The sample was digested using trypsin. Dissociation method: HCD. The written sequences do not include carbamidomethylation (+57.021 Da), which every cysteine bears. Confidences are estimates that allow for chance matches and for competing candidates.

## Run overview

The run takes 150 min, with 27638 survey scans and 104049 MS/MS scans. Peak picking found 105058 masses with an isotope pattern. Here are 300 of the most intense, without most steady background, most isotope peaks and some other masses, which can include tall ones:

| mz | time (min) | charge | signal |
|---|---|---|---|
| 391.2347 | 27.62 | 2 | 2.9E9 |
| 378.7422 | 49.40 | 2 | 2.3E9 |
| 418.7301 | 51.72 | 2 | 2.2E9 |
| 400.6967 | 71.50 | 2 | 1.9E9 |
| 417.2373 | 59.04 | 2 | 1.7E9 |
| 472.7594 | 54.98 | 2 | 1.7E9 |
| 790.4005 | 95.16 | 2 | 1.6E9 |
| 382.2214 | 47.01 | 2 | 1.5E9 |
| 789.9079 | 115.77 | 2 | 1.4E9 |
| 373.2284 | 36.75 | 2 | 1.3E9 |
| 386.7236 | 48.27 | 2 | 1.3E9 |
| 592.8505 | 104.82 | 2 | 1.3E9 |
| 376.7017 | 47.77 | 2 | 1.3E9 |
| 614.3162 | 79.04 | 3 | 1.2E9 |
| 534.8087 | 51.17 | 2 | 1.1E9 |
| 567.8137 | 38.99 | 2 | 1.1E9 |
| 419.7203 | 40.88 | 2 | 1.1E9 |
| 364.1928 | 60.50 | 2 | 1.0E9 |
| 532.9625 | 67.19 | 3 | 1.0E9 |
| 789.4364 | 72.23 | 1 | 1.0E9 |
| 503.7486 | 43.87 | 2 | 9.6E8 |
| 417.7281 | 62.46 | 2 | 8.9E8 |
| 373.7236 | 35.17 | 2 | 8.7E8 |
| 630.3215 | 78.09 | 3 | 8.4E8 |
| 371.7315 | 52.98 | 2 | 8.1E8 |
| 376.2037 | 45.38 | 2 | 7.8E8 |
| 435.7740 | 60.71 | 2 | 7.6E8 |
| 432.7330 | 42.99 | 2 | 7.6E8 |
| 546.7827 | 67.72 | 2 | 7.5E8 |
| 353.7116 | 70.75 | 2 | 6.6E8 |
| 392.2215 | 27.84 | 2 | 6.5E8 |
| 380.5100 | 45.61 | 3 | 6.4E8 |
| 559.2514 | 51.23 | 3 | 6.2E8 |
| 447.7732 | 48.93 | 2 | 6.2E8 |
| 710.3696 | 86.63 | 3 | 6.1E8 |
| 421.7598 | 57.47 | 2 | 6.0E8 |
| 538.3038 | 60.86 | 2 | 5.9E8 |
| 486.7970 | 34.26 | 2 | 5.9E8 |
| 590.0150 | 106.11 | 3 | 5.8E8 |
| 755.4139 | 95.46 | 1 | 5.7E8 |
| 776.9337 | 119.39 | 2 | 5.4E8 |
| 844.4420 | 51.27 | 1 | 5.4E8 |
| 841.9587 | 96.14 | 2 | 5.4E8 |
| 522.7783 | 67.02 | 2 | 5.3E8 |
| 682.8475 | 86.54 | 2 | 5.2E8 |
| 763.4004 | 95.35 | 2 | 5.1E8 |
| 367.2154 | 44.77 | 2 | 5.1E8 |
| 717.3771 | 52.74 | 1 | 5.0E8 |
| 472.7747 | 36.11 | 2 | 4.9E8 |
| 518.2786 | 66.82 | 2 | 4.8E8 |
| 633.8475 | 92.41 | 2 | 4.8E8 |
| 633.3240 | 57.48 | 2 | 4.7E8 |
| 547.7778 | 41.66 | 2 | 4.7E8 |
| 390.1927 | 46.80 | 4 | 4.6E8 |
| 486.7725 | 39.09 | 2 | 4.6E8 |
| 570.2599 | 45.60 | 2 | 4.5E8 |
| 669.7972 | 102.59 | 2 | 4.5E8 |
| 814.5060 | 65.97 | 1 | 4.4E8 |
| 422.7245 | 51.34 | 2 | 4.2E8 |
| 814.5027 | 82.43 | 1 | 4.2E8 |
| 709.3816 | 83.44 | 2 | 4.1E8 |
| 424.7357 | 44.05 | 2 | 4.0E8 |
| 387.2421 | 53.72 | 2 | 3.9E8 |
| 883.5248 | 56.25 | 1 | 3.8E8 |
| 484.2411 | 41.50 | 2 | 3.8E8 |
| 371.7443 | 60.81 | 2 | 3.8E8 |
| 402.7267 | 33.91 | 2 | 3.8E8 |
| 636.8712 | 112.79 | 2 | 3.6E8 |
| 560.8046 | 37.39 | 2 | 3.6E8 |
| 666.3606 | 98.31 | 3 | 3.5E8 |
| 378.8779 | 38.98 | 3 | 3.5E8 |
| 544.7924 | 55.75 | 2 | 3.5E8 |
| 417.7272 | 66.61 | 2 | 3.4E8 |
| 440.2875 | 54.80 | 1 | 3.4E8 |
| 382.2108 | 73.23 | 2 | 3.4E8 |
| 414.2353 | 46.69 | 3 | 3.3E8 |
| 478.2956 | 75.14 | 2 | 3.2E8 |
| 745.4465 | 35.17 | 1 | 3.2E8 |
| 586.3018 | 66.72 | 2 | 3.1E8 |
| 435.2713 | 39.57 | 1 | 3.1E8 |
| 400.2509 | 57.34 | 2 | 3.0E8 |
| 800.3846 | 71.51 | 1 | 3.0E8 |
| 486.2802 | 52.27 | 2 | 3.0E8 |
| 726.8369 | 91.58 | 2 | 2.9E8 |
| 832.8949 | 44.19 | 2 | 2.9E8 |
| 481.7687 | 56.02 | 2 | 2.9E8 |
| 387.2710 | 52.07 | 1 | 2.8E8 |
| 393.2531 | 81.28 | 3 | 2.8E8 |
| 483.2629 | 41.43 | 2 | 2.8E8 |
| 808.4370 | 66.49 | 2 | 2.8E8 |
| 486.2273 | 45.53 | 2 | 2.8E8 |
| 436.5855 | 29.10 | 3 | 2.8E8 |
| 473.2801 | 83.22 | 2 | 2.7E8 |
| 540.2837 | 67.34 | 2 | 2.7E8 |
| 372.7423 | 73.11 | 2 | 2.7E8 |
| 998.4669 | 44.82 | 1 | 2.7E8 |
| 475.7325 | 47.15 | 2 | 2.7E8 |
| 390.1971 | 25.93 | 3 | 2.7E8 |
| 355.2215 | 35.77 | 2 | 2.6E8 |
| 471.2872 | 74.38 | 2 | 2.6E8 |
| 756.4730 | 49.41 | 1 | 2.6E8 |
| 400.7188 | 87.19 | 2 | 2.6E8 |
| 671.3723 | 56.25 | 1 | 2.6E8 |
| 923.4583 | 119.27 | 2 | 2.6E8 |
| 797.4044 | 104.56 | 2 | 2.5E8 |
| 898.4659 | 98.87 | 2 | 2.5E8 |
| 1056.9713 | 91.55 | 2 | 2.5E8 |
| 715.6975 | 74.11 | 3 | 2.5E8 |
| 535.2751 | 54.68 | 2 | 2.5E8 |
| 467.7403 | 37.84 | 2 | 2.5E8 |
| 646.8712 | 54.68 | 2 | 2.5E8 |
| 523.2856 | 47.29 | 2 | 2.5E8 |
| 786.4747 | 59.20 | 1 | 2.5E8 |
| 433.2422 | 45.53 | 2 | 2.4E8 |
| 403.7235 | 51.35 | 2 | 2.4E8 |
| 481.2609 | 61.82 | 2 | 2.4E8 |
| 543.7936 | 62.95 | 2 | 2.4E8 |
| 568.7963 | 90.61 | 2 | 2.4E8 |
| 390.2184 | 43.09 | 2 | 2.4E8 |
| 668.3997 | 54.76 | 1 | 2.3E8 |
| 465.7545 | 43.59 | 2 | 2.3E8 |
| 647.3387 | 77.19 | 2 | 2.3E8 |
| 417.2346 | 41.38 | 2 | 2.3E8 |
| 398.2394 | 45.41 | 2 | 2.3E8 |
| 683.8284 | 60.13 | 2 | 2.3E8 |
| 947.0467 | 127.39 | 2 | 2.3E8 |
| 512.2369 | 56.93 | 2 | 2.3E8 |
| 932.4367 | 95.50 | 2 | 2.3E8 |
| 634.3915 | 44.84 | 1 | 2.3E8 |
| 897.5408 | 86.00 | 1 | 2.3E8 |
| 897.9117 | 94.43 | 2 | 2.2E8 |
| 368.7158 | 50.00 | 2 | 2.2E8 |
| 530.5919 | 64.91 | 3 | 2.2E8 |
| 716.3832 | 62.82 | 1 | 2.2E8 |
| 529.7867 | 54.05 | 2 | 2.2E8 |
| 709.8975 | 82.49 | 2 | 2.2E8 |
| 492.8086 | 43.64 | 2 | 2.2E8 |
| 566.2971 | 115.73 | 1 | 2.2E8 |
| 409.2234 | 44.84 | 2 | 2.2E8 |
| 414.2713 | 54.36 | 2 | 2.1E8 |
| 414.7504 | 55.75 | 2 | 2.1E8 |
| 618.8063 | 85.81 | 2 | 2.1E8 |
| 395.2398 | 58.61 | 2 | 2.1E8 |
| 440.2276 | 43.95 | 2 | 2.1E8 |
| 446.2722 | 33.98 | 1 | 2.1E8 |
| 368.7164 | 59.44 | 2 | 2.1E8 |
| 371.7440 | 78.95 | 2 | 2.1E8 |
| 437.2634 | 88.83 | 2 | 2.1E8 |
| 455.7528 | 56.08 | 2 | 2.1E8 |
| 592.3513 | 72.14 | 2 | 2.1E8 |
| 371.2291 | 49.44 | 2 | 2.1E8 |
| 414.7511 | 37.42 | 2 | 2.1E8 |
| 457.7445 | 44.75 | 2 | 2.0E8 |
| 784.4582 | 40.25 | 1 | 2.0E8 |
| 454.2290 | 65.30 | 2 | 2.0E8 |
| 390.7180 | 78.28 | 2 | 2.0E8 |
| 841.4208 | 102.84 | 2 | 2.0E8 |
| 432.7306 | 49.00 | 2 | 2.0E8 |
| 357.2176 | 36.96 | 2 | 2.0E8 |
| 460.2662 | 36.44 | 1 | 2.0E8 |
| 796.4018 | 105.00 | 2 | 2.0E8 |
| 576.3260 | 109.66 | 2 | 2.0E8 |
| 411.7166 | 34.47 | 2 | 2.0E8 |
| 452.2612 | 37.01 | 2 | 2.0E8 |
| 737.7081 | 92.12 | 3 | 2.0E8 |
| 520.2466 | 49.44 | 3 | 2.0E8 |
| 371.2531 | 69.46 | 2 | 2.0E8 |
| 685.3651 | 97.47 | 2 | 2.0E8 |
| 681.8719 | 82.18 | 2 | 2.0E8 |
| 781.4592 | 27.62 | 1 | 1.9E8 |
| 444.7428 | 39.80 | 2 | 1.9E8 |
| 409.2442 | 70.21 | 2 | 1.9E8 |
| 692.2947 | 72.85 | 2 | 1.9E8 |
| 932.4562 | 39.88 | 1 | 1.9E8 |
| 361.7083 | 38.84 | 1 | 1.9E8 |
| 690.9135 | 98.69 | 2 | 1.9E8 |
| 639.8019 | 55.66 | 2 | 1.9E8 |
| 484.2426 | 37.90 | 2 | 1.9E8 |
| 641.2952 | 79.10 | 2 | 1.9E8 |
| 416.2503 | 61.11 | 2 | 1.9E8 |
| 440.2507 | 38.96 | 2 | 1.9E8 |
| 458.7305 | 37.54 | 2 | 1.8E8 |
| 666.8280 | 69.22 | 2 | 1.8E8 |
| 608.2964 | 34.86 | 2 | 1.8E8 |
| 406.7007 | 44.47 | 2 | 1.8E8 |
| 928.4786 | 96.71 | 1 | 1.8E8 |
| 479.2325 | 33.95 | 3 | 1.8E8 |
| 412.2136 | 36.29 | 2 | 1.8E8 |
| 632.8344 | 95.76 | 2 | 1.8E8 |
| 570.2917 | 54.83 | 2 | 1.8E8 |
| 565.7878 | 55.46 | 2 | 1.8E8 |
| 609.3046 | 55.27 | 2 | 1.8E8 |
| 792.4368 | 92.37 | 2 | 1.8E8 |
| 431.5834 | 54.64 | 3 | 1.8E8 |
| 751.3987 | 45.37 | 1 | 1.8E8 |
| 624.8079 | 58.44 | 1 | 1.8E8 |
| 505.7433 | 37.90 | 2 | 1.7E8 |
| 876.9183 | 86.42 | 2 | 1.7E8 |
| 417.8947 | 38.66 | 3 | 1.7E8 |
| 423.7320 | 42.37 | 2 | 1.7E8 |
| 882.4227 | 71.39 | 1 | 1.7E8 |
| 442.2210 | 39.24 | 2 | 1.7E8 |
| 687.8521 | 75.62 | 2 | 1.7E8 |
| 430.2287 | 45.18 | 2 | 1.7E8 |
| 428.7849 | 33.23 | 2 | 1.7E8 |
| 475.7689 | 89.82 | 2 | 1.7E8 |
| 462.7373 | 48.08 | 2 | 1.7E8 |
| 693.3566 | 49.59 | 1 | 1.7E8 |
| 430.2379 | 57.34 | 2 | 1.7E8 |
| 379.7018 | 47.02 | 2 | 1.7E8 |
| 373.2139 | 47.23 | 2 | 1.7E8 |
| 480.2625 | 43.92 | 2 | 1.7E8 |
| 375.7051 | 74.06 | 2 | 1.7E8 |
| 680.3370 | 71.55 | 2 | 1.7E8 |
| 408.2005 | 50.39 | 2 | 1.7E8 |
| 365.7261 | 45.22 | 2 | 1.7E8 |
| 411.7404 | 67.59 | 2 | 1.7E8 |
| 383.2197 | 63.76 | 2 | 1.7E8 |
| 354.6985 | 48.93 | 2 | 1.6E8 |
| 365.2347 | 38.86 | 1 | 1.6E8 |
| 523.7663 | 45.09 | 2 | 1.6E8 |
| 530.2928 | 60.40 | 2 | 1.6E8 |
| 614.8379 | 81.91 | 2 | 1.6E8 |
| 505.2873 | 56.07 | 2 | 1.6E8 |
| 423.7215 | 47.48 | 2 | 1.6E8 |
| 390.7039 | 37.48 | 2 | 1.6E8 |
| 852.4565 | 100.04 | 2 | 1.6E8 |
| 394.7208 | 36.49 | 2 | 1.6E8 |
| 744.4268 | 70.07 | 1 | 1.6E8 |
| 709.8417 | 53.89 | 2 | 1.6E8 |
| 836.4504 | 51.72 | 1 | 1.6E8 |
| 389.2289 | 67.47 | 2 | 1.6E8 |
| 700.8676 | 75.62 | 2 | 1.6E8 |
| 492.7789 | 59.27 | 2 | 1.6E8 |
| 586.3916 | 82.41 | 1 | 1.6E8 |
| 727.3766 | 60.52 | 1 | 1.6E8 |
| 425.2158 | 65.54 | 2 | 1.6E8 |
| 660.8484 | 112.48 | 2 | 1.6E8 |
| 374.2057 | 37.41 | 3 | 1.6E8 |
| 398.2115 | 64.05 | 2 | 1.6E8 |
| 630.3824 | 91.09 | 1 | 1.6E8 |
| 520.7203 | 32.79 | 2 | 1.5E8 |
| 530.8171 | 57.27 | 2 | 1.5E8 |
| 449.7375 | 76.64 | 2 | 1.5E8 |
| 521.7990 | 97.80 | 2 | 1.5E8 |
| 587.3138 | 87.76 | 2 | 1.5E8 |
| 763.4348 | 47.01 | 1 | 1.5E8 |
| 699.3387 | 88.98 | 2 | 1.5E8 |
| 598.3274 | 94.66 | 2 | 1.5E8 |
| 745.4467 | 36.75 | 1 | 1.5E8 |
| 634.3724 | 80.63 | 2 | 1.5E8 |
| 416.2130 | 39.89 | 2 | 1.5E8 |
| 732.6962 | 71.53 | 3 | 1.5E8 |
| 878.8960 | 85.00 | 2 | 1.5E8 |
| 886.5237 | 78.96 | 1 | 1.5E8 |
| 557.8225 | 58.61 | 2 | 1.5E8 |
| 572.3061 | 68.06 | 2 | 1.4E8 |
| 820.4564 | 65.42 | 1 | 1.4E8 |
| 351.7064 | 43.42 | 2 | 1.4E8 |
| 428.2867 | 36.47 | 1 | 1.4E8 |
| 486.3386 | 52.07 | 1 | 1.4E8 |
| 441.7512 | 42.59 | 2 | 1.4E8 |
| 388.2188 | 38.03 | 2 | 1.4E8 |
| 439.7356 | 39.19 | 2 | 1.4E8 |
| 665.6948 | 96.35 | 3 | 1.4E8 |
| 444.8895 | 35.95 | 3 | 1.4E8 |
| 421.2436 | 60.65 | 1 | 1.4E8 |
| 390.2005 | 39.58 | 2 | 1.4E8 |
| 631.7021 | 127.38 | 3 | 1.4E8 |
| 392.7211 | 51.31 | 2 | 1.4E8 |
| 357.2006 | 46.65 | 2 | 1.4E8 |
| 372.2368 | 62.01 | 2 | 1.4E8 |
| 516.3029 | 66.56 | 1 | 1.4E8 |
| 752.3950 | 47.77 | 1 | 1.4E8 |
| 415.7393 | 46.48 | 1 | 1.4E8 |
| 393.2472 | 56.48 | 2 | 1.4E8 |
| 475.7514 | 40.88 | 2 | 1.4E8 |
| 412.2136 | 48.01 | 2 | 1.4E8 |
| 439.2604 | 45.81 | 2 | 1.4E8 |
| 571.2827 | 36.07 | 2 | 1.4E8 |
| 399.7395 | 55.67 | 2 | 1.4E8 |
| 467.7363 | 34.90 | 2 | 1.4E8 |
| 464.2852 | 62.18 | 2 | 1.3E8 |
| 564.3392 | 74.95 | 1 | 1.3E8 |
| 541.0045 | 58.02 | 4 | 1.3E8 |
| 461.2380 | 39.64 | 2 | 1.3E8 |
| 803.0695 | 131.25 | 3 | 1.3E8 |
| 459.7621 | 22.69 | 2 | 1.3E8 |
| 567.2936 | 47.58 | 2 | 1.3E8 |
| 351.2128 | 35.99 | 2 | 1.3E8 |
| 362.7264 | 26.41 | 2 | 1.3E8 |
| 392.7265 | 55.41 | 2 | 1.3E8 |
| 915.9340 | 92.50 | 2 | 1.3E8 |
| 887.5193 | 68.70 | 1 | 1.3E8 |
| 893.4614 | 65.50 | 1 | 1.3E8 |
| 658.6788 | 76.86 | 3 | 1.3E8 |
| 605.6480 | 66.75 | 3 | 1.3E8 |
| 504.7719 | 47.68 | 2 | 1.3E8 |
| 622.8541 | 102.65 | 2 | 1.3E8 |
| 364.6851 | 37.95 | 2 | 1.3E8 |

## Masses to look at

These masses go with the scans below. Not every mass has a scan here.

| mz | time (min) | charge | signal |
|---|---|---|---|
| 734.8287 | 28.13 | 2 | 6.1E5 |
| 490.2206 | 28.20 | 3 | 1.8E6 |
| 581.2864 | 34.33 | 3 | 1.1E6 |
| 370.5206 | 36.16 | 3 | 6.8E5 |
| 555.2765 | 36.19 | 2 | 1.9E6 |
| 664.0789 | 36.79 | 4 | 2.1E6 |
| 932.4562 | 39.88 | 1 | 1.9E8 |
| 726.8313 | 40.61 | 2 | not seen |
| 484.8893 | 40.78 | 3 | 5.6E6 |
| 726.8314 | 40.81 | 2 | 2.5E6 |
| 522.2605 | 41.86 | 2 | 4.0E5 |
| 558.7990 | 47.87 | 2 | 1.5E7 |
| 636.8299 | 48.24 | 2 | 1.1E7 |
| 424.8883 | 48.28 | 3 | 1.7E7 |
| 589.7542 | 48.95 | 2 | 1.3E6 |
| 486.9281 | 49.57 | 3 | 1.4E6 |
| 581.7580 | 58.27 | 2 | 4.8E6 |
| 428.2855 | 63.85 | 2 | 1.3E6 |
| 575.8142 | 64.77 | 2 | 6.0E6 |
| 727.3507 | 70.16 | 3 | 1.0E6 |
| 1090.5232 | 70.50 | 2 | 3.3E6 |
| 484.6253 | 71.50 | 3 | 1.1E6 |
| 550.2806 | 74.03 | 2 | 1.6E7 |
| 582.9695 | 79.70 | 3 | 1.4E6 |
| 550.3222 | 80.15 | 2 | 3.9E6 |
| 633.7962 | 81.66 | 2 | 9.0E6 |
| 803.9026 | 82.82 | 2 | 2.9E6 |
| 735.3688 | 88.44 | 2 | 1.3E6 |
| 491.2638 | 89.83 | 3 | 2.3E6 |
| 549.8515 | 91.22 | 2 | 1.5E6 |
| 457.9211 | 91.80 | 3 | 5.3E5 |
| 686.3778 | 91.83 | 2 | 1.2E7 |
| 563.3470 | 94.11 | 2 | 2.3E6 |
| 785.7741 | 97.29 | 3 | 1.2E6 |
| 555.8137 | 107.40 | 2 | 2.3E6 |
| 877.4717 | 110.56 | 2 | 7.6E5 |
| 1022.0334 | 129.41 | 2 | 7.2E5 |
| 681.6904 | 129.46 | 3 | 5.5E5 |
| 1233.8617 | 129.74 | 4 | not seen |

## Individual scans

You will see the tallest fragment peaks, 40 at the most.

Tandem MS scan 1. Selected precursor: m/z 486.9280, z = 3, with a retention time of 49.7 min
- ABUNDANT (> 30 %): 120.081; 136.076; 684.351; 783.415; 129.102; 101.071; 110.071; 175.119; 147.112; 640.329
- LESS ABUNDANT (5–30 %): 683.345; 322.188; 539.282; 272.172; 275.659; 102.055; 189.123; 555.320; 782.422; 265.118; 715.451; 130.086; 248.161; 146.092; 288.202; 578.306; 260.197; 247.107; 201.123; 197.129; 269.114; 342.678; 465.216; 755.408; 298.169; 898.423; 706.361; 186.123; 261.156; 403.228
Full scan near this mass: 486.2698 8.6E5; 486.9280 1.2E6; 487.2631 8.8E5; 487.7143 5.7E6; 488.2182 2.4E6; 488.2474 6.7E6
Rank 1: VNHNIQITGAYTK
Estimated confidence: 0.99
Close rivals: nothing close
Explained peaks: 136.076 imm(Y) | 129.102 y1-H2O | 101.071 imm(Q) | 110.071 imm(H) | 147.112 y1 | 640.329 y6 | 539.282 y5 | 130.086 y1-NH3 | 248.161 y2 | 578.306 b5 | 465.216 b4 | 706.361 b6 | 186.123 a2

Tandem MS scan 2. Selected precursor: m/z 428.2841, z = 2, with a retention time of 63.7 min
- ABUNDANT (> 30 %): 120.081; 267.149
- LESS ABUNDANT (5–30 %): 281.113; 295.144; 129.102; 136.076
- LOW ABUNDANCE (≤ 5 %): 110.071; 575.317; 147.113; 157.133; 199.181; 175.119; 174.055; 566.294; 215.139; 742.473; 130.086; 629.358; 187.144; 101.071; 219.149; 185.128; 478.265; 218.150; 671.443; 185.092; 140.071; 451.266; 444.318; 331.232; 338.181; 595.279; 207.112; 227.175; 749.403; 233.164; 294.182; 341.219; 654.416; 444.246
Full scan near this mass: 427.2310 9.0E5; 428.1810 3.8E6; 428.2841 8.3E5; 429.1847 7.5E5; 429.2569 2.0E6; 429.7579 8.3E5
Rank 1: LAQVLLAK
Estimated confidence: 0.80
Close rivals: LAQVLIAK (0.05)
Explained peaks (best match): 129.102 y1-H2O | 147.113 y1 | 157.133 a2 | 742.473 y7 | 130.086 y1-NH3 | 101.071 imm(Q) | 185.128 b2 | 218.150 y2 | 671.443 y6 | 444.318 y4 | 331.232 y3 | 654.416 y6-NH3

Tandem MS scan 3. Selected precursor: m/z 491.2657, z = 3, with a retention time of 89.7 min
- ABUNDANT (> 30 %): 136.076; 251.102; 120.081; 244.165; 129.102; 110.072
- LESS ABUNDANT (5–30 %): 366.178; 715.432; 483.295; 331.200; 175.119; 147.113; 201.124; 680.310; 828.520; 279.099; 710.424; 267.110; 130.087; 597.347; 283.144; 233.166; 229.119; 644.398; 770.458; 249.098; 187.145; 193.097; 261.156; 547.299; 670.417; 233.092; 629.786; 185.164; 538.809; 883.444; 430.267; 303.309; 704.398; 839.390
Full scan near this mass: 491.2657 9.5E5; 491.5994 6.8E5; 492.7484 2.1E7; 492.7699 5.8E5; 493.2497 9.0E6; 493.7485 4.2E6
Rank 1: DYVEHIATLVSPK
Estimated confidence: 0.99
Close rivals: nothing close
Explained peaks: 136.076 imm(Y) | 251.102 a2 | 244.165 y2 | 129.102 y1-H2O | 110.072 imm(H) | 366.178 internal VEH | 715.432 y7 | 483.295 y9 2+ | 331.200 y3 | 147.113 y1 | 201.124 internal VE-CO | 828.520 y8 | 279.099 b2 | 267.110 internal EH | 130.087 y1-NH3 | 597.347 y11 2+ | 229.119 internal VE | 644.398 y6 | 249.098 internal EH-H2O | 538.809 y10-H2O 2+ | 430.267 y4

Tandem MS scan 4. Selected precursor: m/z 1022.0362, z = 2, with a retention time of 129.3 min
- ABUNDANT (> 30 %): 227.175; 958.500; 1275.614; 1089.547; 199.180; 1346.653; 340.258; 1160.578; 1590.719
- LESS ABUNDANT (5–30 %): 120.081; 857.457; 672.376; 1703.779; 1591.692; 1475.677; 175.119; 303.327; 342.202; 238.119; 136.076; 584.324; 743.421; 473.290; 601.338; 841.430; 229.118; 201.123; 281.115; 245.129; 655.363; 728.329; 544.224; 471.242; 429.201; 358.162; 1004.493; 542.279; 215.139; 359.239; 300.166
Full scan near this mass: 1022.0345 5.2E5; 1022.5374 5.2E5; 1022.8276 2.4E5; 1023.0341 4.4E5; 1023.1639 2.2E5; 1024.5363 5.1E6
Rank 1: LIILDEADAMTNAAQNALR
Estimated confidence: 0.99
Close rivals: nothing close
Explained peaks: 227.175 b2 | 958.500 y9 | 1275.614 y12 | 1089.547 y10 | 199.180 a2 | 1346.653 y13 | 340.258 b3 | 1160.578 y11 | 1590.719 y15 | 857.457 y8 | 672.376 y6 | 1703.779 y16 | 1475.677 y14 | 175.119 y1 | 342.202 internal ILD | 584.324 y5-NH3 | 743.421 y7 | 473.290 y4 | 601.338 y5 | 229.118 internal LD | 201.123 internal LD-CO | 655.363 y6-NH3 | 471.242 y9-NH3 2+ | 429.201 internal LDEA | 358.162 internal LDE | 359.239 y3

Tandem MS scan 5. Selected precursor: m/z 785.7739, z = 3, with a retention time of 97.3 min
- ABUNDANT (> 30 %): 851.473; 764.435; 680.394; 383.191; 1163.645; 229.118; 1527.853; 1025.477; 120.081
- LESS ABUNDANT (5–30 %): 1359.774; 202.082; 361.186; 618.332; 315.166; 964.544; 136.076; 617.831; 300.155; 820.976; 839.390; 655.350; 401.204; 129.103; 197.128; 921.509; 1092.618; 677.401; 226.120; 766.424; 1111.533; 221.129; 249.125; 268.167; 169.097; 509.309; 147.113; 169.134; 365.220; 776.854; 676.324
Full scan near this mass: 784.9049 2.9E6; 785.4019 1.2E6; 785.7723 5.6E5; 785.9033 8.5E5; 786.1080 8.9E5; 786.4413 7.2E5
Rank 1: LDATISNLPAPVAQLPVHQSGVK
Estimated confidence: 0.99
Close rivals: nothing close
Explained peaks: 851.473 y8 | 764.435 y15 2+ | 680.394 y13 2+ | 383.191 b4-H2O | 1163.645 y11 | 229.118 b2 | 1527.853 y15 | 1359.774 y13 | 202.082 internal SN | 315.166 internal ISN | 964.544 y9 | 300.155 b3 | 820.976 y16 2+ | 655.350 y6 | 401.204 b4 | 129.103 y1-H2O | 197.128 internal PV | 921.509 y18 2+ | 1092.618 y10 | 268.167 internal APV | 169.097 internal PA | 509.309 internal PVAQL | 147.113 y1 | 169.134 internal PV-CO | 365.220 internal PAPV

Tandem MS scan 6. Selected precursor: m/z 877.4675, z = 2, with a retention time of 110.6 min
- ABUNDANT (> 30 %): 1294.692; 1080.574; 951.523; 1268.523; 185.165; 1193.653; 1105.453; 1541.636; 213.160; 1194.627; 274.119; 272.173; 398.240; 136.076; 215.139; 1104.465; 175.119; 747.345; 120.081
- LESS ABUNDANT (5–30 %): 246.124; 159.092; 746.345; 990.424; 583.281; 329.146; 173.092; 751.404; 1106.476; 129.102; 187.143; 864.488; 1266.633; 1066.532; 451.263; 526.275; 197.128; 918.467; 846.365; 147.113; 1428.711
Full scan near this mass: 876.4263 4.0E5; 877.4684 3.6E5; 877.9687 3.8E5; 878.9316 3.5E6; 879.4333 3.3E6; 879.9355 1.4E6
Rank 1: ATSSLTLESINSVLYR
Estimated confidence: 0.99
Close rivals: nothing close
Explained peaks: 1294.692 y11 | 1080.574 y9 | 951.523 y8 | 1193.653 y10 | 136.076 imm(Y) | 175.119 y1 | 329.146 b4-H2O | 173.092 b2 | 751.404 y6 | 864.488 y7 | 451.263 y3

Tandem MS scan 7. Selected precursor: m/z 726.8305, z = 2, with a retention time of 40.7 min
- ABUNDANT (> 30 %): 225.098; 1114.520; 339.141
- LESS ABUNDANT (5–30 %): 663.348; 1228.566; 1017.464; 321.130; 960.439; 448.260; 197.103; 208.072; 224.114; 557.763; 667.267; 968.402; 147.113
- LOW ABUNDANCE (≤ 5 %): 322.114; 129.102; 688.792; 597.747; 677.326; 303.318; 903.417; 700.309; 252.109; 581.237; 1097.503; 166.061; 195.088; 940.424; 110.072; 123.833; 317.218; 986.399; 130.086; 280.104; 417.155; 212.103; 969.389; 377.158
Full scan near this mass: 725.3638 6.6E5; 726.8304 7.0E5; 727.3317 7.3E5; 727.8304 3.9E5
Rank 1: SHNPGGPENDMGIK
Estimated confidence: 0.99
Close rivals: nothing close
Explained peaks: 225.098 b2 | 1114.520 y11 | 339.141 b3 | 1228.566 y12 | 1017.464 y10 | 321.130 b3-H2O | 960.439 y9 | 448.260 y4 | 197.103 a2 | 224.114 internal HN-CO | 557.763 y11 2+ | 147.113 y1 | 322.114 b3-NH3 | 129.102 y1-H2O | 677.326 y6 | 903.417 y8 | 252.109 internal HN | 1097.503 y11-NH3 | 110.072 imm(H) | 317.218 y3 | 130.086 y1-NH3 | 212.103 internal NP

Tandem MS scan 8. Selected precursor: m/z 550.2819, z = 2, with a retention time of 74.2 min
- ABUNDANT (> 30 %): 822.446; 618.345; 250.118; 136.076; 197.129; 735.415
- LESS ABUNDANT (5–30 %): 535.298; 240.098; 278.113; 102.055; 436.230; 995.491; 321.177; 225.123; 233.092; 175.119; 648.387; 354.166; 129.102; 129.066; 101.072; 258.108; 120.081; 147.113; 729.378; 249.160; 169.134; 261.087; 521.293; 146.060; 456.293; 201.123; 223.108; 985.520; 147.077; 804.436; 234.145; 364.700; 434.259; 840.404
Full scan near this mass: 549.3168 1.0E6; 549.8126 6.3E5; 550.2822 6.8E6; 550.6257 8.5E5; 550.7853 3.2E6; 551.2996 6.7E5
Rank 1: (pyro)-QIEQPSLSSK
Estimated confidence: 0.99
Close rivals: nothing close
Explained peaks: 618.345 y6 | 197.129 a2 | 102.055 imm(E) | 321.177 y3 | 225.123 b2 | 354.166 b3 | 129.102 y1-H2O | 101.072 imm(Q) | 147.113 y1 | 729.378 y7-NH3 | 521.293 y5 | 234.145 y2 | 364.700 y7-H2O 2+ | 434.259 y4

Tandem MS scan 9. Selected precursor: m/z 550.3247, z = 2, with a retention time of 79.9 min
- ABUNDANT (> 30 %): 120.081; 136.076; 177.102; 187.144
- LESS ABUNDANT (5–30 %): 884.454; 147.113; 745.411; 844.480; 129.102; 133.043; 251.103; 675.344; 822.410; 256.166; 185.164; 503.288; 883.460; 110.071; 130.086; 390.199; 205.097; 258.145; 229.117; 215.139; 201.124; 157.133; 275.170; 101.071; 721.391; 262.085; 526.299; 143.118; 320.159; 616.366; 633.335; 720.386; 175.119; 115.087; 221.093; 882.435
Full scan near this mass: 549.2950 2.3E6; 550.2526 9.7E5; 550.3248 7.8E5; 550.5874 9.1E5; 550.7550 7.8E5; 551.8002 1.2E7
Rank 1: AAIVEIIDQK
Estimated confidence: 0.99
Close rivals: nothing close
Explained peaks: 147.113 y1 | 745.411 y6 | 844.480 y7 | 129.102 y1-H2O | 256.166 b3 | 503.288 y4 | 130.086 y1-NH3 | 390.199 y3 | 258.145 y2-NH3 | 275.170 y2 | 101.071 imm(Q) | 616.366 y5 | 115.087 a2

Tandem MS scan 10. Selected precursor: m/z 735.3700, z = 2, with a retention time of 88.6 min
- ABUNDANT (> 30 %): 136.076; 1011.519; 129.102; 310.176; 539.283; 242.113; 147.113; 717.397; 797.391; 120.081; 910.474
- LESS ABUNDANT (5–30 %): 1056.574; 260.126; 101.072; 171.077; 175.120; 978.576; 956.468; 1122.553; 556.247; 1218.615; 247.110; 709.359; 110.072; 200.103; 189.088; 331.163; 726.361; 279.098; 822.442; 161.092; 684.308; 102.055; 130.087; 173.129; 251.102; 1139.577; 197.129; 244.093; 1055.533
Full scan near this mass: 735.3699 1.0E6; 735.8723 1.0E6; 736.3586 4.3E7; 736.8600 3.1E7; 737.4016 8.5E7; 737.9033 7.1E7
Rank 1: TSAAQTLLQMDYK
Estimated confidence: 0.99
Close rivals: nothing close
Explained peaks: 136.076 imm(Y) | 1011.519 y8 | 129.102 y1-H2O | 310.176 y2 | 242.113 b3-H2O | 147.113 y1 | 797.391 y6 | 910.474 y7 | 260.126 b3 | 101.072 imm(Q) | 171.077 b2-H2O | 1122.553 y9-NH3 | 556.247 y4 | 200.103 internal AQ | 189.088 b2 | 331.163 b4 | 726.361 parent-H2O 2+ | 279.098 internal DY | 161.092 a2 | 684.308 y5 | 130.087 y1-NH3 | 251.102 internal DY-CO | 1139.577 y9

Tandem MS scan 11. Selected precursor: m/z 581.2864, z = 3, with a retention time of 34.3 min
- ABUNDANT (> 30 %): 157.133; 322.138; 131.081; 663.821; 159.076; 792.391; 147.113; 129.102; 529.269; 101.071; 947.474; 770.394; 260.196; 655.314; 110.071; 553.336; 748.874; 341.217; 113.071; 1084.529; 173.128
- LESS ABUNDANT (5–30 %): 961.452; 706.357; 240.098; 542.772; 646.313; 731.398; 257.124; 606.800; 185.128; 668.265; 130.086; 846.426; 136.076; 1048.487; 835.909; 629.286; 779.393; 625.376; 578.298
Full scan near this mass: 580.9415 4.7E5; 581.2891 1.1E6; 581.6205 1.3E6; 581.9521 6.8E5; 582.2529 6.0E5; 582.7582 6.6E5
Rank 1: ASSGINGAHTDTQQNLK
Estimated confidence: 0.99
Close rivals: nothing close
Explained peaks: 131.081 a2 | 663.821 y12 2+ | 159.076 b2 | 792.391 y15 2+ | 147.113 y1 | 129.102 y1-H2O | 101.071 imm(Q) | 947.474 y8 | 260.196 y2 | 655.314 y12-NH3 2+ | 110.071 imm(H) | 748.874 y14 2+ | 1084.529 y9 | 542.772 y9 2+ | 731.398 y6 | 257.124 internal QQ | 606.800 y11 2+ | 130.086 y1-NH3 | 846.426 y7 | 835.909 y16 2+

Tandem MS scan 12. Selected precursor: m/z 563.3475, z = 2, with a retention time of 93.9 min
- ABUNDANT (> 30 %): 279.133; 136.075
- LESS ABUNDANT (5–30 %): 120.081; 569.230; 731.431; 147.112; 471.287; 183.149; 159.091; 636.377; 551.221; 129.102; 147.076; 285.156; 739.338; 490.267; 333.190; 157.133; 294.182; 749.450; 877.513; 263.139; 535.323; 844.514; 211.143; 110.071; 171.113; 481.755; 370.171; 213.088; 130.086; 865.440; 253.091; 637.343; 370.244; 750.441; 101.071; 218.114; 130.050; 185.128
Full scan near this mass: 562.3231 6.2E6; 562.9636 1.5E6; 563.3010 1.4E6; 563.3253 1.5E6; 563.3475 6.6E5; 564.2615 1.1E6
Rank 1: LAPLAVDSVLK
Estimated confidence: 0.90
Close rivals: nothing close
Explained peaks: 731.431 y7 | 147.112 y1 | 471.287 y9 2+ | 129.102 y1-H2O | 157.133 a2 | 844.514 y8 | 130.086 y1-NH3 | 185.128 b2

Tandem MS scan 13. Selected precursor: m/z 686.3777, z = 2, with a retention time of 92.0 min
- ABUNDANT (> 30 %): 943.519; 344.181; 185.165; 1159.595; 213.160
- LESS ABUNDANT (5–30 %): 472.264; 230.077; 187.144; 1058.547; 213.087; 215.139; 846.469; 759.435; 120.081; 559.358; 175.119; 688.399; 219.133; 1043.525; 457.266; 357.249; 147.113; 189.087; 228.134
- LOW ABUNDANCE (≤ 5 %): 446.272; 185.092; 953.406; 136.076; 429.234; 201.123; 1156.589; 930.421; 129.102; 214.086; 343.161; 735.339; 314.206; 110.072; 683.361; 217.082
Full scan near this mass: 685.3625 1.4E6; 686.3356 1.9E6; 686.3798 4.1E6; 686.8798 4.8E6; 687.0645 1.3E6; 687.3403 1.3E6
Rank 1: IVTDPSAELASLR
Estimated confidence: 0.99
Close rivals: nothing close
Explained peaks: 943.519 y9 | 185.165 a2 | 1159.595 y11 | 213.160 b2 | 472.264 y9 2+ | 1058.547 y10 | 213.087 internal DP | 846.469 y8 | 759.435 y7 | 559.358 y5 | 175.119 y1 | 688.399 y6 | 189.087 internal TD-CO | 446.272 y4 | 185.092 internal PS | 429.234 b4 | 201.123 internal VT | 314.206 b3 | 217.082 internal TD

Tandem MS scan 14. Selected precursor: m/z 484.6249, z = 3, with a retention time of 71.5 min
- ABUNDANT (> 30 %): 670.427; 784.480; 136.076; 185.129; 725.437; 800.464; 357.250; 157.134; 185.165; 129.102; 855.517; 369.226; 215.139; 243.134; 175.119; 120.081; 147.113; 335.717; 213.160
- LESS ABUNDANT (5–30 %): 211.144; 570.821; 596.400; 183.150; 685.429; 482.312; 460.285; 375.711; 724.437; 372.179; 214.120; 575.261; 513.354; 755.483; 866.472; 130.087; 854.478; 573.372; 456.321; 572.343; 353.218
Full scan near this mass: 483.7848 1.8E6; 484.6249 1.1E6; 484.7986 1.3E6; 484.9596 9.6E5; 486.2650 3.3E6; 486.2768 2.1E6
Rank 1: VIVPDKPSLNTLR
Estimated confidence: 0.90
Close rivals: nothing close
Explained peaks: 800.464 y7 | 185.165 a2 | 175.119 y1 | 213.160 b2 | 570.821 y10 2+
Likely interfering peptide: LEEILPPR, charge 2, m/z 483.78; its peaks: 243.134 b2 | 369.226 y3 | 372.179 b3 | 482.312 y4 | 724.437 y6

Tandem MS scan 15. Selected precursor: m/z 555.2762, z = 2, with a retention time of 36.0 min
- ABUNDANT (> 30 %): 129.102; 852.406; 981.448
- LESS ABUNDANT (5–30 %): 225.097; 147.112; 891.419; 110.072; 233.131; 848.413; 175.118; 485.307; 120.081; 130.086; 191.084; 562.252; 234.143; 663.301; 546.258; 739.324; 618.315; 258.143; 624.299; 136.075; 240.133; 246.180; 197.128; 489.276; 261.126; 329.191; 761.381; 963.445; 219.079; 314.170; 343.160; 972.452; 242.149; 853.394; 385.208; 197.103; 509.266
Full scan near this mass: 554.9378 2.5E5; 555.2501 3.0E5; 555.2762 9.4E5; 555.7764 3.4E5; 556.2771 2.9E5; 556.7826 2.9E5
Rank 1: KEIDDQFSK
Estimated confidence: 0.99
Close rivals: nothing close
Explained peaks: 129.102 y1-H2O | 852.406 y7 | 981.448 y8 | 147.112 y1 | 120.081 imm(F) | 130.086 y1-NH3 | 234.143 y2 | 739.324 y6 | 258.143 b2 | 624.299 y5 | 240.133 b2-H2O | 963.445 b8 | 509.266 y4

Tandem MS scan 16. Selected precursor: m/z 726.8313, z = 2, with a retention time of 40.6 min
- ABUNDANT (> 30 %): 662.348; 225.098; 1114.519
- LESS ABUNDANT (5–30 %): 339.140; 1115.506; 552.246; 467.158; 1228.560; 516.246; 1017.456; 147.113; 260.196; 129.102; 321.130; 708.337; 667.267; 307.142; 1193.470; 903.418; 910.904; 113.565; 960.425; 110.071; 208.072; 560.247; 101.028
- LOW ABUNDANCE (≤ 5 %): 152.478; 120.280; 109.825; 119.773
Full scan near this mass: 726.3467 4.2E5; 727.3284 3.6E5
The same precursor as scan 7 and at about the same time. The peaks in common include that scan's b2, b3, y1, y8, y10, y11 and y12.
Rank 1: SHNPGGPENDMGIK
Estimated confidence: 0.90
Close rivals: nothing close
Explained peaks: 225.098 b2 | 1114.519 y11 | 339.140 b3 | 1228.560 y12 | 1017.456 y10 | 147.113 y1 | 260.196 y2 | 129.102 y1-H2O | 321.130 b3-H2O | 1193.470 b12 | 903.418 y8 | 110.071 imm(H)

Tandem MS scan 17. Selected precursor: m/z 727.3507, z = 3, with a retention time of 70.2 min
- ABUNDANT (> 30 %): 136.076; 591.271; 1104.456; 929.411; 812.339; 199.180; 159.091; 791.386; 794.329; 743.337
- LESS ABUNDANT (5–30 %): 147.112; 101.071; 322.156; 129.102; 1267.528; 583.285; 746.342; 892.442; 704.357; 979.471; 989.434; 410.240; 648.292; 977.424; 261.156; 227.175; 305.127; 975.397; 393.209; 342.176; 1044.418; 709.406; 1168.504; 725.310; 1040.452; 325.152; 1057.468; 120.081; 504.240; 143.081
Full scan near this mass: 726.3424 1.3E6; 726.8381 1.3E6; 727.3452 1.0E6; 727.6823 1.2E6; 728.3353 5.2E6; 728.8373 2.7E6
Rank 1: IIPPQTDEGSYSTSISNENK
Estimated confidence: 0.90
Close rivals: nothing close
Explained peaks: 136.076 imm(Y) | 591.271 y5 | 199.180 a2 | 791.386 y7 | 147.112 y1 | 101.071 imm(Q) | 129.102 y1-H2O | 892.442 y8 | 704.357 y6 | 979.471 y9 | 977.424 y18 2+ | 261.156 y2 | 227.175 b2 | 504.240 y4

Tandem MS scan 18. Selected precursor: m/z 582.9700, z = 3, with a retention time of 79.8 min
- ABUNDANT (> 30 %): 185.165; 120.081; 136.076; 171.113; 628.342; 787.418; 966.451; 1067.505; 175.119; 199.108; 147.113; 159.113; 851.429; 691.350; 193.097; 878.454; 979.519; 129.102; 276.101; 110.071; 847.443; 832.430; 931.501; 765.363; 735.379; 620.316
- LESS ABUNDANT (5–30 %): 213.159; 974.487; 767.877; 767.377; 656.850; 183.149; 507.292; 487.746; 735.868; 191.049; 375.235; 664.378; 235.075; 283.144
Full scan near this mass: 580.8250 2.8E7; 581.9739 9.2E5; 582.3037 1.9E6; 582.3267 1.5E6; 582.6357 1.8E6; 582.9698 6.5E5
Rank 1: GYTLPSHIISTSDVTR
Estimated confidence: 0.70
Close rivals: nothing close
Explained peaks: 136.076 imm(Y) | 175.119 y1 | 851.429 b8-H2O | 193.097 a2 | 878.454 y8 | 110.071 imm(H) | 765.363 y7 | 620.316 b12-H2O 2+ | 656.850 y12 2+ | 375.235 y3

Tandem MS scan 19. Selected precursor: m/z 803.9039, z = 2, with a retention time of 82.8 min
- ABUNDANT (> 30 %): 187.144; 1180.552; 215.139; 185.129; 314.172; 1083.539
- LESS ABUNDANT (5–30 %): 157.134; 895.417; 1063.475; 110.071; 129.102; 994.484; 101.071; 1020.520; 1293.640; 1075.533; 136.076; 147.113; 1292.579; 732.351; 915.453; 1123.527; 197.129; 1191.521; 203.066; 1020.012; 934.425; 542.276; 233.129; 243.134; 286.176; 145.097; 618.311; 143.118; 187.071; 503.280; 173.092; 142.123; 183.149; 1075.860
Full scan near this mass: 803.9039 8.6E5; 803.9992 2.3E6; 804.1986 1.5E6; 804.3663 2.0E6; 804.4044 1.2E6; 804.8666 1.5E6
Rank 1: ALEIGEVYNDQVEK
Estimated confidence: 0.99
Close rivals: nothing close
Explained peaks: 1180.552 y10 | 215.139 internal LE-CO | 185.129 b2 | 314.172 b3 | 157.134 a2 | 895.417 y7 | 129.102 y1-H2O | 994.484 y8 | 101.071 imm(Q) | 1293.640 y11 | 136.076 imm(Y) | 147.113 y1 | 732.351 y6 | 1123.527 y9 | 243.134 internal LE | 286.176 a3 | 618.311 y5 | 187.071 internal GE | 503.280 y4

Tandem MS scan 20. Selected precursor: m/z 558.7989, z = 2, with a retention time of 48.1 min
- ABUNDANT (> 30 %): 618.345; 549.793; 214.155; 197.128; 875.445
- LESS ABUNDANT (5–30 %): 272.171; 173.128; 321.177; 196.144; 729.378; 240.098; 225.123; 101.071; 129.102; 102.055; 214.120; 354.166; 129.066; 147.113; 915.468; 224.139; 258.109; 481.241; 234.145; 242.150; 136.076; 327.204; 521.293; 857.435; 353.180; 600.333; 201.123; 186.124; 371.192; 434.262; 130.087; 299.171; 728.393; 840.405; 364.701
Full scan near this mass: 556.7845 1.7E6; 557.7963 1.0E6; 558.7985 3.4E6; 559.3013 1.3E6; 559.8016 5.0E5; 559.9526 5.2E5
Compared with scan 8, this peptide measures about 17.03 Da heavier. Shared peaks include that scan's y1, y2, y3, y4, y5 and y6. Shifted by that mass: scan 8's b2 to 242.150, b3 to 371.192.
Rank 1: QIEQPSLSSK
Estimated confidence: 0.99
Close rivals: nothing close
Explained peaks: 618.345 y6 | 549.793 parent-H2O 2+ | 214.155 a2 | 875.445 y8 | 173.128 internal SL-CO | 321.177 y3 | 729.378 y7-NH3 | 240.098 internal EQ-H2O | 225.123 b2-NH3 | 101.071 a1 | 129.102 y1-H2O | 102.055 imm(E) | 354.166 b3-NH3 | 147.113 y1 | 224.139 b2-H2O | 258.109 internal EQ | 481.241 b4-H2O | 234.145 y2 | 242.150 b2 | 521.293 y5 | 857.435 y8-H2O | 353.180 b3-H2O | 600.333 y6-H2O | 201.123 internal SL | 371.192 b3 | 434.262 y4 | 130.087 y1-NH3 | 728.393 y7-H2O | 364.701 y7-H2O 2+

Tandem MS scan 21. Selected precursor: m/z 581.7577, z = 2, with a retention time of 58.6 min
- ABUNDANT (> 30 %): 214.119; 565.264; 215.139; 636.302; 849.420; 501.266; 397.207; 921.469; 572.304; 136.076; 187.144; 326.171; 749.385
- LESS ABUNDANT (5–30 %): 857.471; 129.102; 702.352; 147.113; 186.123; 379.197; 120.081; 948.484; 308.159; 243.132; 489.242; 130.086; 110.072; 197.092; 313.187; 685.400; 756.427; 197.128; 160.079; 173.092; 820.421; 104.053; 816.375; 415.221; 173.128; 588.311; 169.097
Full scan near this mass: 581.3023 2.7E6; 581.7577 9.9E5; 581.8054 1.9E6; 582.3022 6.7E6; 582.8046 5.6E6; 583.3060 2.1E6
Rank 1: NTMDEVYYK
Estimated confidence: 0.90
Close rivals: nothing close
Explained peaks: 572.304 y4 | 136.076 imm(Y) | 129.102 y1-H2O | 147.113 y1 | 130.086 y1-NH3 | 104.053 imm(M) | 816.375 y6

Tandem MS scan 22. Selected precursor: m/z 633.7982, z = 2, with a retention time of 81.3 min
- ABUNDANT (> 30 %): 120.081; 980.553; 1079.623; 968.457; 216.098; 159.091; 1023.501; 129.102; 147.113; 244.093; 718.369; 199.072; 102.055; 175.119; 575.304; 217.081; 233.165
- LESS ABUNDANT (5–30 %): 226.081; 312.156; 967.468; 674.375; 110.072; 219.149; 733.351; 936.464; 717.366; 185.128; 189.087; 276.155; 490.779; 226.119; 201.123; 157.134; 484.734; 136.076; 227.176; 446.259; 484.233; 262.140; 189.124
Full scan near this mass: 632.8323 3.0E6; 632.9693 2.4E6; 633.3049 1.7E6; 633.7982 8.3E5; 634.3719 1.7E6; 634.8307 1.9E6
Rank 1: NESDFVEALDK
Estimated confidence: 0.99
Close rivals: nothing close
Explained peaks: 120.081 imm(F) | 216.098 a2 | 1023.501 y9 | 129.102 y1-H2O | 147.113 y1 | 244.093 b2 | 102.055 imm(E) | 575.304 y5 | 226.081 b2-H2O | 674.375 y6 | 936.464 y8 | 446.259 y4 | 262.140 y2

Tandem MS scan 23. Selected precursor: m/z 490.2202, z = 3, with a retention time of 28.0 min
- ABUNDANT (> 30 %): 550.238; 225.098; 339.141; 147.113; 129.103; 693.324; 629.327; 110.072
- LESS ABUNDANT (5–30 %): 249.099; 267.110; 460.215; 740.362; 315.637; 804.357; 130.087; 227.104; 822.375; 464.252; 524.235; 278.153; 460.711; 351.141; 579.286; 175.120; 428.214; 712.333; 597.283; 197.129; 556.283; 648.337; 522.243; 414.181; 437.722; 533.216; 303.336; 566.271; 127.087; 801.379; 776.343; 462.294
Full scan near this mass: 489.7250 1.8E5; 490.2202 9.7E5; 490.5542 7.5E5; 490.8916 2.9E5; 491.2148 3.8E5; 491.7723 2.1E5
Relative to scan 16, the neutral mass is about 15.99 Da heavier. The peaks in common include that scan's b2, b3 and y1.
Rank 1: SHNPGGPENDM(ox)GIK
Estimated confidence: 0.99
Close rivals: nothing close
Explained peaks: 550.238 b6 | 225.098 b2 | 339.141 b3 | 147.113 y1 | 129.103 y1-H2O | 693.324 y6 | 629.327 y6-CH4SO | 110.072 imm(H) | 267.110 b6-NH3 2+ | 460.215 y8 2+ | 315.637 b7-NH3 2+ | 804.357 y7-H2O | 130.087 y1-NH3 | 227.104 internal PE | 822.375 y7 | 464.252 y4 | 579.286 y5 | 428.214 y8-CH4SO 2+ | 522.243 a6 | 533.216 b6-NH3 | 776.343 b8

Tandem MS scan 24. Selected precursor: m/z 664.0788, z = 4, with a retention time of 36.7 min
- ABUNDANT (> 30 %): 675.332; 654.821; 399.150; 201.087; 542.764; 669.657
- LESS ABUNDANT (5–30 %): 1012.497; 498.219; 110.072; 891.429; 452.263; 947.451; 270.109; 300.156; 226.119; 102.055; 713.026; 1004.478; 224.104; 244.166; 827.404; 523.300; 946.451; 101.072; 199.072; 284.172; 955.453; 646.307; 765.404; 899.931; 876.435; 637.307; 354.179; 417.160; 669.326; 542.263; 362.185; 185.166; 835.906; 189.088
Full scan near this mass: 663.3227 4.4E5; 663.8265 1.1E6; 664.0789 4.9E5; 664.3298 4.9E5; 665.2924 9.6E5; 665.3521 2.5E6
Rank 1: ESAEVLPQQQQQHQQQNQAPAHK with an M+1 precursor
Estimated confidence: 0.90
Close rivals: nothing close
Explained peaks: 675.332 y17 3+ | 399.150 b4-H2O | 201.087 internal AE | 1012.497 y17 2+ | 498.219 b5-H2O | 110.072 imm(H) | 891.429 y15-NH3 2+ | 452.263 y4 | 270.109 b3-H2O | 300.156 internal AEV | 226.119 internal PQ | 102.055 a1 | 713.026 y18 3+ | 827.404 y14-NH3 2+ | 523.300 y5 | 101.072 imm(Q) | 199.072 b2-H2O | 284.172 y2 | 955.453 y16-NH3 2+ | 765.404 y7 | 899.931 y15 2+ | 876.435 y8-NH3 | 354.179 internal PQQ | 417.160 b4 | 835.906 y14 2+ | 189.088 a2

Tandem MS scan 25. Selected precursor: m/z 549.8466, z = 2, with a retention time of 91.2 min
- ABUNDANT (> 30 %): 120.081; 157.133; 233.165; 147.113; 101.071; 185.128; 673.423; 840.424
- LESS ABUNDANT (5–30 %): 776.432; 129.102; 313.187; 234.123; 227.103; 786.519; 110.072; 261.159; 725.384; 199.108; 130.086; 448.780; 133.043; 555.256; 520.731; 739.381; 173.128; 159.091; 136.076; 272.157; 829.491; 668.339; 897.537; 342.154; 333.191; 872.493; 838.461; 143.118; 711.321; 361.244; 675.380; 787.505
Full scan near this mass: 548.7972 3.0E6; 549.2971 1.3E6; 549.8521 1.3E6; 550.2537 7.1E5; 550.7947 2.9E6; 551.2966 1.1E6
Rank 1: ALQIAQLTLK
Estimated confidence: 0.99
Close rivals: nothing close
Explained peaks: 157.133 a2 | 147.113 y1 | 101.071 imm(Q) | 185.128 b2 | 673.423 y6 | 129.102 y1-H2O | 313.187 b3 | 130.086 y1-NH3 | 448.780 y8-H2O 2+ | 897.537 y8-NH3 | 361.244 y3

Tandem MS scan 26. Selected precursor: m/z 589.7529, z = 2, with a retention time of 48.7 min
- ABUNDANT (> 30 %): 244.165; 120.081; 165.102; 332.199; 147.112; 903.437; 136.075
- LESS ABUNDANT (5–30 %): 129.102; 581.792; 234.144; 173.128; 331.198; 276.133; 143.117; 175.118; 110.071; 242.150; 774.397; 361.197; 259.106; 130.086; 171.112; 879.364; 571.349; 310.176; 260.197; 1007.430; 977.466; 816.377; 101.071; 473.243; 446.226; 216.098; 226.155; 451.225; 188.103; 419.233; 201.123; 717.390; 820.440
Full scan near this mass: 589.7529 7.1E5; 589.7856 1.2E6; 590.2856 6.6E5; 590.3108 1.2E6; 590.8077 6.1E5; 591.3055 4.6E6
Rank 1: NTM(ox)DEVYYK
Estimated confidence: 0.99
Close rivals: nothing close
Explained peaks: 147.112 y1 | 136.075 imm(Y) | 129.102 y1-H2O | 130.086 y1-NH3 | 310.176 y2 | 816.377 y6 | 473.243 y3 | 216.098 b2 | 188.103 a2

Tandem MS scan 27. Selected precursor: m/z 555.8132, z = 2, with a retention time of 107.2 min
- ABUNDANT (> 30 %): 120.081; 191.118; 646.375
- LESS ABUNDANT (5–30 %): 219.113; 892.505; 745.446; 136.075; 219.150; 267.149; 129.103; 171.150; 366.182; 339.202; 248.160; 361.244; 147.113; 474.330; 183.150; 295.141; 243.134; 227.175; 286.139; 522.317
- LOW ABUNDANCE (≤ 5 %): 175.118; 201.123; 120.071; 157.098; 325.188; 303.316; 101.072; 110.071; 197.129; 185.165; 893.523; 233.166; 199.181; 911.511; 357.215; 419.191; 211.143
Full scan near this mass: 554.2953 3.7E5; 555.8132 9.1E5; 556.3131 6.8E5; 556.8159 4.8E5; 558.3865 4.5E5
Rank 1: AFFVGDILTK
Estimated confidence: 0.99
Close rivals: nothing close
Explained peaks: 120.081 imm(F) | 191.118 a2 | 646.375 y6 | 219.113 b2 | 745.446 y7 | 267.149 internal FF-CO | 129.103 y1-H2O | 366.182 b3 | 248.160 y2 | 361.244 y3 | 147.113 y1 | 474.330 y4 | 295.141 internal FF | 227.175 internal IL | 286.139 internal GDI | 157.098 internal VG | 199.181 internal IL-CO | 419.191 internal FVGD

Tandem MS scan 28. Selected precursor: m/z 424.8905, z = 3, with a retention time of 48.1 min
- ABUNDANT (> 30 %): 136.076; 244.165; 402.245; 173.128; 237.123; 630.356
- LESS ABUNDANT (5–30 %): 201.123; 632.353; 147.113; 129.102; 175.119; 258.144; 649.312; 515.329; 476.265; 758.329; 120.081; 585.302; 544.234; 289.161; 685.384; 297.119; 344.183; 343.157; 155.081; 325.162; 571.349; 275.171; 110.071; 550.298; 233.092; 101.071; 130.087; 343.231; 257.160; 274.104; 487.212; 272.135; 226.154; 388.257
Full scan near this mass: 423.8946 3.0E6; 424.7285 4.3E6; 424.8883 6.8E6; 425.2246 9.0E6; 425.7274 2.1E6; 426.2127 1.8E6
Rank 1: KENDGVDIINR
Estimated confidence: 0.99
Close rivals: nothing close
Explained peaks: 402.245 y3 | 630.356 y5 | 175.119 y1 | 258.144 b2 | 515.329 y4 | 758.329 b7 | 544.234 b5 | 289.161 y2 | 487.212 b4 | 272.135 y2-NH3

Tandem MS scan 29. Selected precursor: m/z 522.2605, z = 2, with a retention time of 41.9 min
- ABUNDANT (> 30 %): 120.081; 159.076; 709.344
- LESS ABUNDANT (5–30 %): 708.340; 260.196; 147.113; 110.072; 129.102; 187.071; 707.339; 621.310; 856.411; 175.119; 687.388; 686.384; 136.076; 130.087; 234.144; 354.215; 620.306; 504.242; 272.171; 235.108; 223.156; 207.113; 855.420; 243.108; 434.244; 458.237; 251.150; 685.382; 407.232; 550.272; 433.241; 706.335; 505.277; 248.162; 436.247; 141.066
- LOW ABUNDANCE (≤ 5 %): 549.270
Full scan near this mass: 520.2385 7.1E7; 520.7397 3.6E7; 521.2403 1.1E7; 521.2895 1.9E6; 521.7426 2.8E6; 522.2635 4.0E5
Rank 1: SGNGDLVEPR
Estimated confidence: 0.55
Close rivals: DLQHSTNTK (0.15)
Explained peaks (best match): 175.119 y1 | 272.171 y2

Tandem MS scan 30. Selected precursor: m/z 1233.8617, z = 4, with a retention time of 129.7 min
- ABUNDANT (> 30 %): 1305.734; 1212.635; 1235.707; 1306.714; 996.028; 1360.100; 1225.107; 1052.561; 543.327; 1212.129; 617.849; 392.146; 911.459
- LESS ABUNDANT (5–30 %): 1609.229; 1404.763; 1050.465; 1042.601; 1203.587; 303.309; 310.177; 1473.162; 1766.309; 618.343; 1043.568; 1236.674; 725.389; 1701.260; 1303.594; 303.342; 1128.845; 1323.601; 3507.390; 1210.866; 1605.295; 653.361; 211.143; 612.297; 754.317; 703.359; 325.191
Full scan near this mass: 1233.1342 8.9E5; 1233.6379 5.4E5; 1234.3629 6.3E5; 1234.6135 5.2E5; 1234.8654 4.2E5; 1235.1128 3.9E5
Rank 1: no confident match

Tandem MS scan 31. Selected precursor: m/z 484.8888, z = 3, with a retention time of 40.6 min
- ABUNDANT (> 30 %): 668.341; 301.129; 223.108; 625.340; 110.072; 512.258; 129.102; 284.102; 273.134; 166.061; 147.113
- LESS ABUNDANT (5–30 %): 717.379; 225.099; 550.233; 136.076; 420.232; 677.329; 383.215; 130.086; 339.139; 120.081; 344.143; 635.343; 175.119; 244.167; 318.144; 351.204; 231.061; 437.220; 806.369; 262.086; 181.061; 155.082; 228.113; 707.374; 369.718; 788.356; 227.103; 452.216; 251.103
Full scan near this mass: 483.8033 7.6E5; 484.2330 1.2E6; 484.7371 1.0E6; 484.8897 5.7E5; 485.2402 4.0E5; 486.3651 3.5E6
Same neutral mass as scan 7, in a different charge state and at about the same time. The peaks in common include scan 7's b2, b3, y1 and y6.
Rank 1: SHNPGGPENDMGIK
Estimated confidence: 0.90
Close rivals: nothing close
Explained peaks: 110.072 imm(H) | 129.102 y1-H2O | 147.113 y1 | 225.099 b2 | 550.233 b6 | 677.329 y6 | 130.086 y1-NH3 | 339.139 b3 | 806.369 y7 | 788.356 y7-H2O | 452.216 y8 2+

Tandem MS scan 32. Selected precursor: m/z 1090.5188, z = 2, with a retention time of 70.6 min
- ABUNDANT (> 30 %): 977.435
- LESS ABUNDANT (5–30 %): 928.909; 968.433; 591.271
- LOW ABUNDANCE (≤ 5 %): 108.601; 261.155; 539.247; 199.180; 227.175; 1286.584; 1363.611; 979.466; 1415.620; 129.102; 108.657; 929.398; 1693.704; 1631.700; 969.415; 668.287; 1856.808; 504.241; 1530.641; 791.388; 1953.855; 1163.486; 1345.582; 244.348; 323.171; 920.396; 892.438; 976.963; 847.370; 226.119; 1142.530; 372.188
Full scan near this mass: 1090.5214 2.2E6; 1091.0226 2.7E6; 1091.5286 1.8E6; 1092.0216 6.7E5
The same neutral mass as scan 17, at another charge and at about the same time. Shared peaks include that scan's b2, y2, y4, y5, y7, y8, y9 and y18 2+.
Rank 1: IIPPQTDEGSYSTSISNENK
Estimated confidence: 0.99
Close rivals: nothing close
Explained peaks: 977.435 y18 2+ | 928.909 y17 2+ | 968.433 y18-H2O 2+ | 591.271 y5 | 261.155 y2 | 539.247 internal PPQTD | 199.180 a2 | 227.175 b2 | 1286.584 y12 | 979.466 y9 | 1415.620 y13 | 129.102 y1-H2O | 1631.700 y15 | 668.287 internal PPQTDE | 1856.808 y17 | 504.241 y4 | 1530.641 y14 | 791.388 y7 | 1953.855 y18 | 323.171 internal PPQ | 920.396 y17-NH3 2+ | 892.438 y8 | 226.119 internal PQ | 1142.530 y10 | 372.188 y3-H2O

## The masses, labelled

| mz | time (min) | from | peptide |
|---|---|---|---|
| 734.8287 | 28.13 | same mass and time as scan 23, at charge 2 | SHNPGGPENDM(ox)GIK |
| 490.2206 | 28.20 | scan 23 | SHNPGGPENDM(ox)GIK |
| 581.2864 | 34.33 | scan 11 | ASSGINGAHTDTQQNLK |
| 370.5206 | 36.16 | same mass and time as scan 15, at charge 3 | KEIDDQFSK |
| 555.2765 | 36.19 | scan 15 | KEIDDQFSK |
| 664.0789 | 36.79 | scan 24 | ESAEVLPQQQQQHQQQNQAPAHK with an M+1 precursor |
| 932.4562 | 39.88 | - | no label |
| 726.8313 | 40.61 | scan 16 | SHNPGGPENDMGIK |
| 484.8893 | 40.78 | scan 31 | SHNPGGPENDMGIK |
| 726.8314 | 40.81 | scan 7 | SHNPGGPENDMGIK |
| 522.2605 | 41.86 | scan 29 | SGNGDLVEPR (uncertain) |
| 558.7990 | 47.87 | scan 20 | QIEQPSLSSK |
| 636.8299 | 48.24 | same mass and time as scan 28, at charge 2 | KENDGVDIINR |
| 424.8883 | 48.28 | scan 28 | KENDGVDIINR |
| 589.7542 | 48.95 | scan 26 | NTM(ox)DEVYYK |
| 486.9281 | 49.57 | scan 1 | VNHNIQITGAYTK |
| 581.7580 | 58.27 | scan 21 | NTMDEVYYK |
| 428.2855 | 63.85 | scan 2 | LAQVLLAK (I or L uncertain) |
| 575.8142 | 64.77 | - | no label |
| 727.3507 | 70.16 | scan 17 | IIPPQTDEGSYSTSISNENK |
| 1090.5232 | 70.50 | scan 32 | IIPPQTDEGSYSTSISNENK |
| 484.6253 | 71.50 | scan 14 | VIVPDKPSLNTLR |
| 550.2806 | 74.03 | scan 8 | (pyro)-QIEQPSLSSK |
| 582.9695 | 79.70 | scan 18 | GYTLPSHIISTSDVTR (uncertain) |
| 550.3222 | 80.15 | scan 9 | AAIVEIIDQK |
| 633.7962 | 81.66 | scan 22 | NESDFVEALDK |
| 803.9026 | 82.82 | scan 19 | ALEIGEVYNDQVEK |
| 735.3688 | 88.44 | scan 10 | TSAAQTLLQMDYK |
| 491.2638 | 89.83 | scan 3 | DYVEHIATLVSPK |
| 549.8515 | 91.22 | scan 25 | ALQIAQLTLK |
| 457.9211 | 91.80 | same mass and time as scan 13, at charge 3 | IVTDPSAELASLR |
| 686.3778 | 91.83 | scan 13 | IVTDPSAELASLR |
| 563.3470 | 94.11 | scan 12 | LAPLAVDSVLK |
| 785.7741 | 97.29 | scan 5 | LDATISNLPAPVAQLPVHQSGVK |
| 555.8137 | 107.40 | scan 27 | AFFVGDILTK |
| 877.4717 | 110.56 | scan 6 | ATSSLTLESINSVLYR |
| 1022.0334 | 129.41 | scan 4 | LIILDEADAMTNAAQNALR |
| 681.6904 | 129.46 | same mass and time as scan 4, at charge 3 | LIILDEADAMTNAAQNALR |
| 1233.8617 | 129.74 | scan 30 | no label |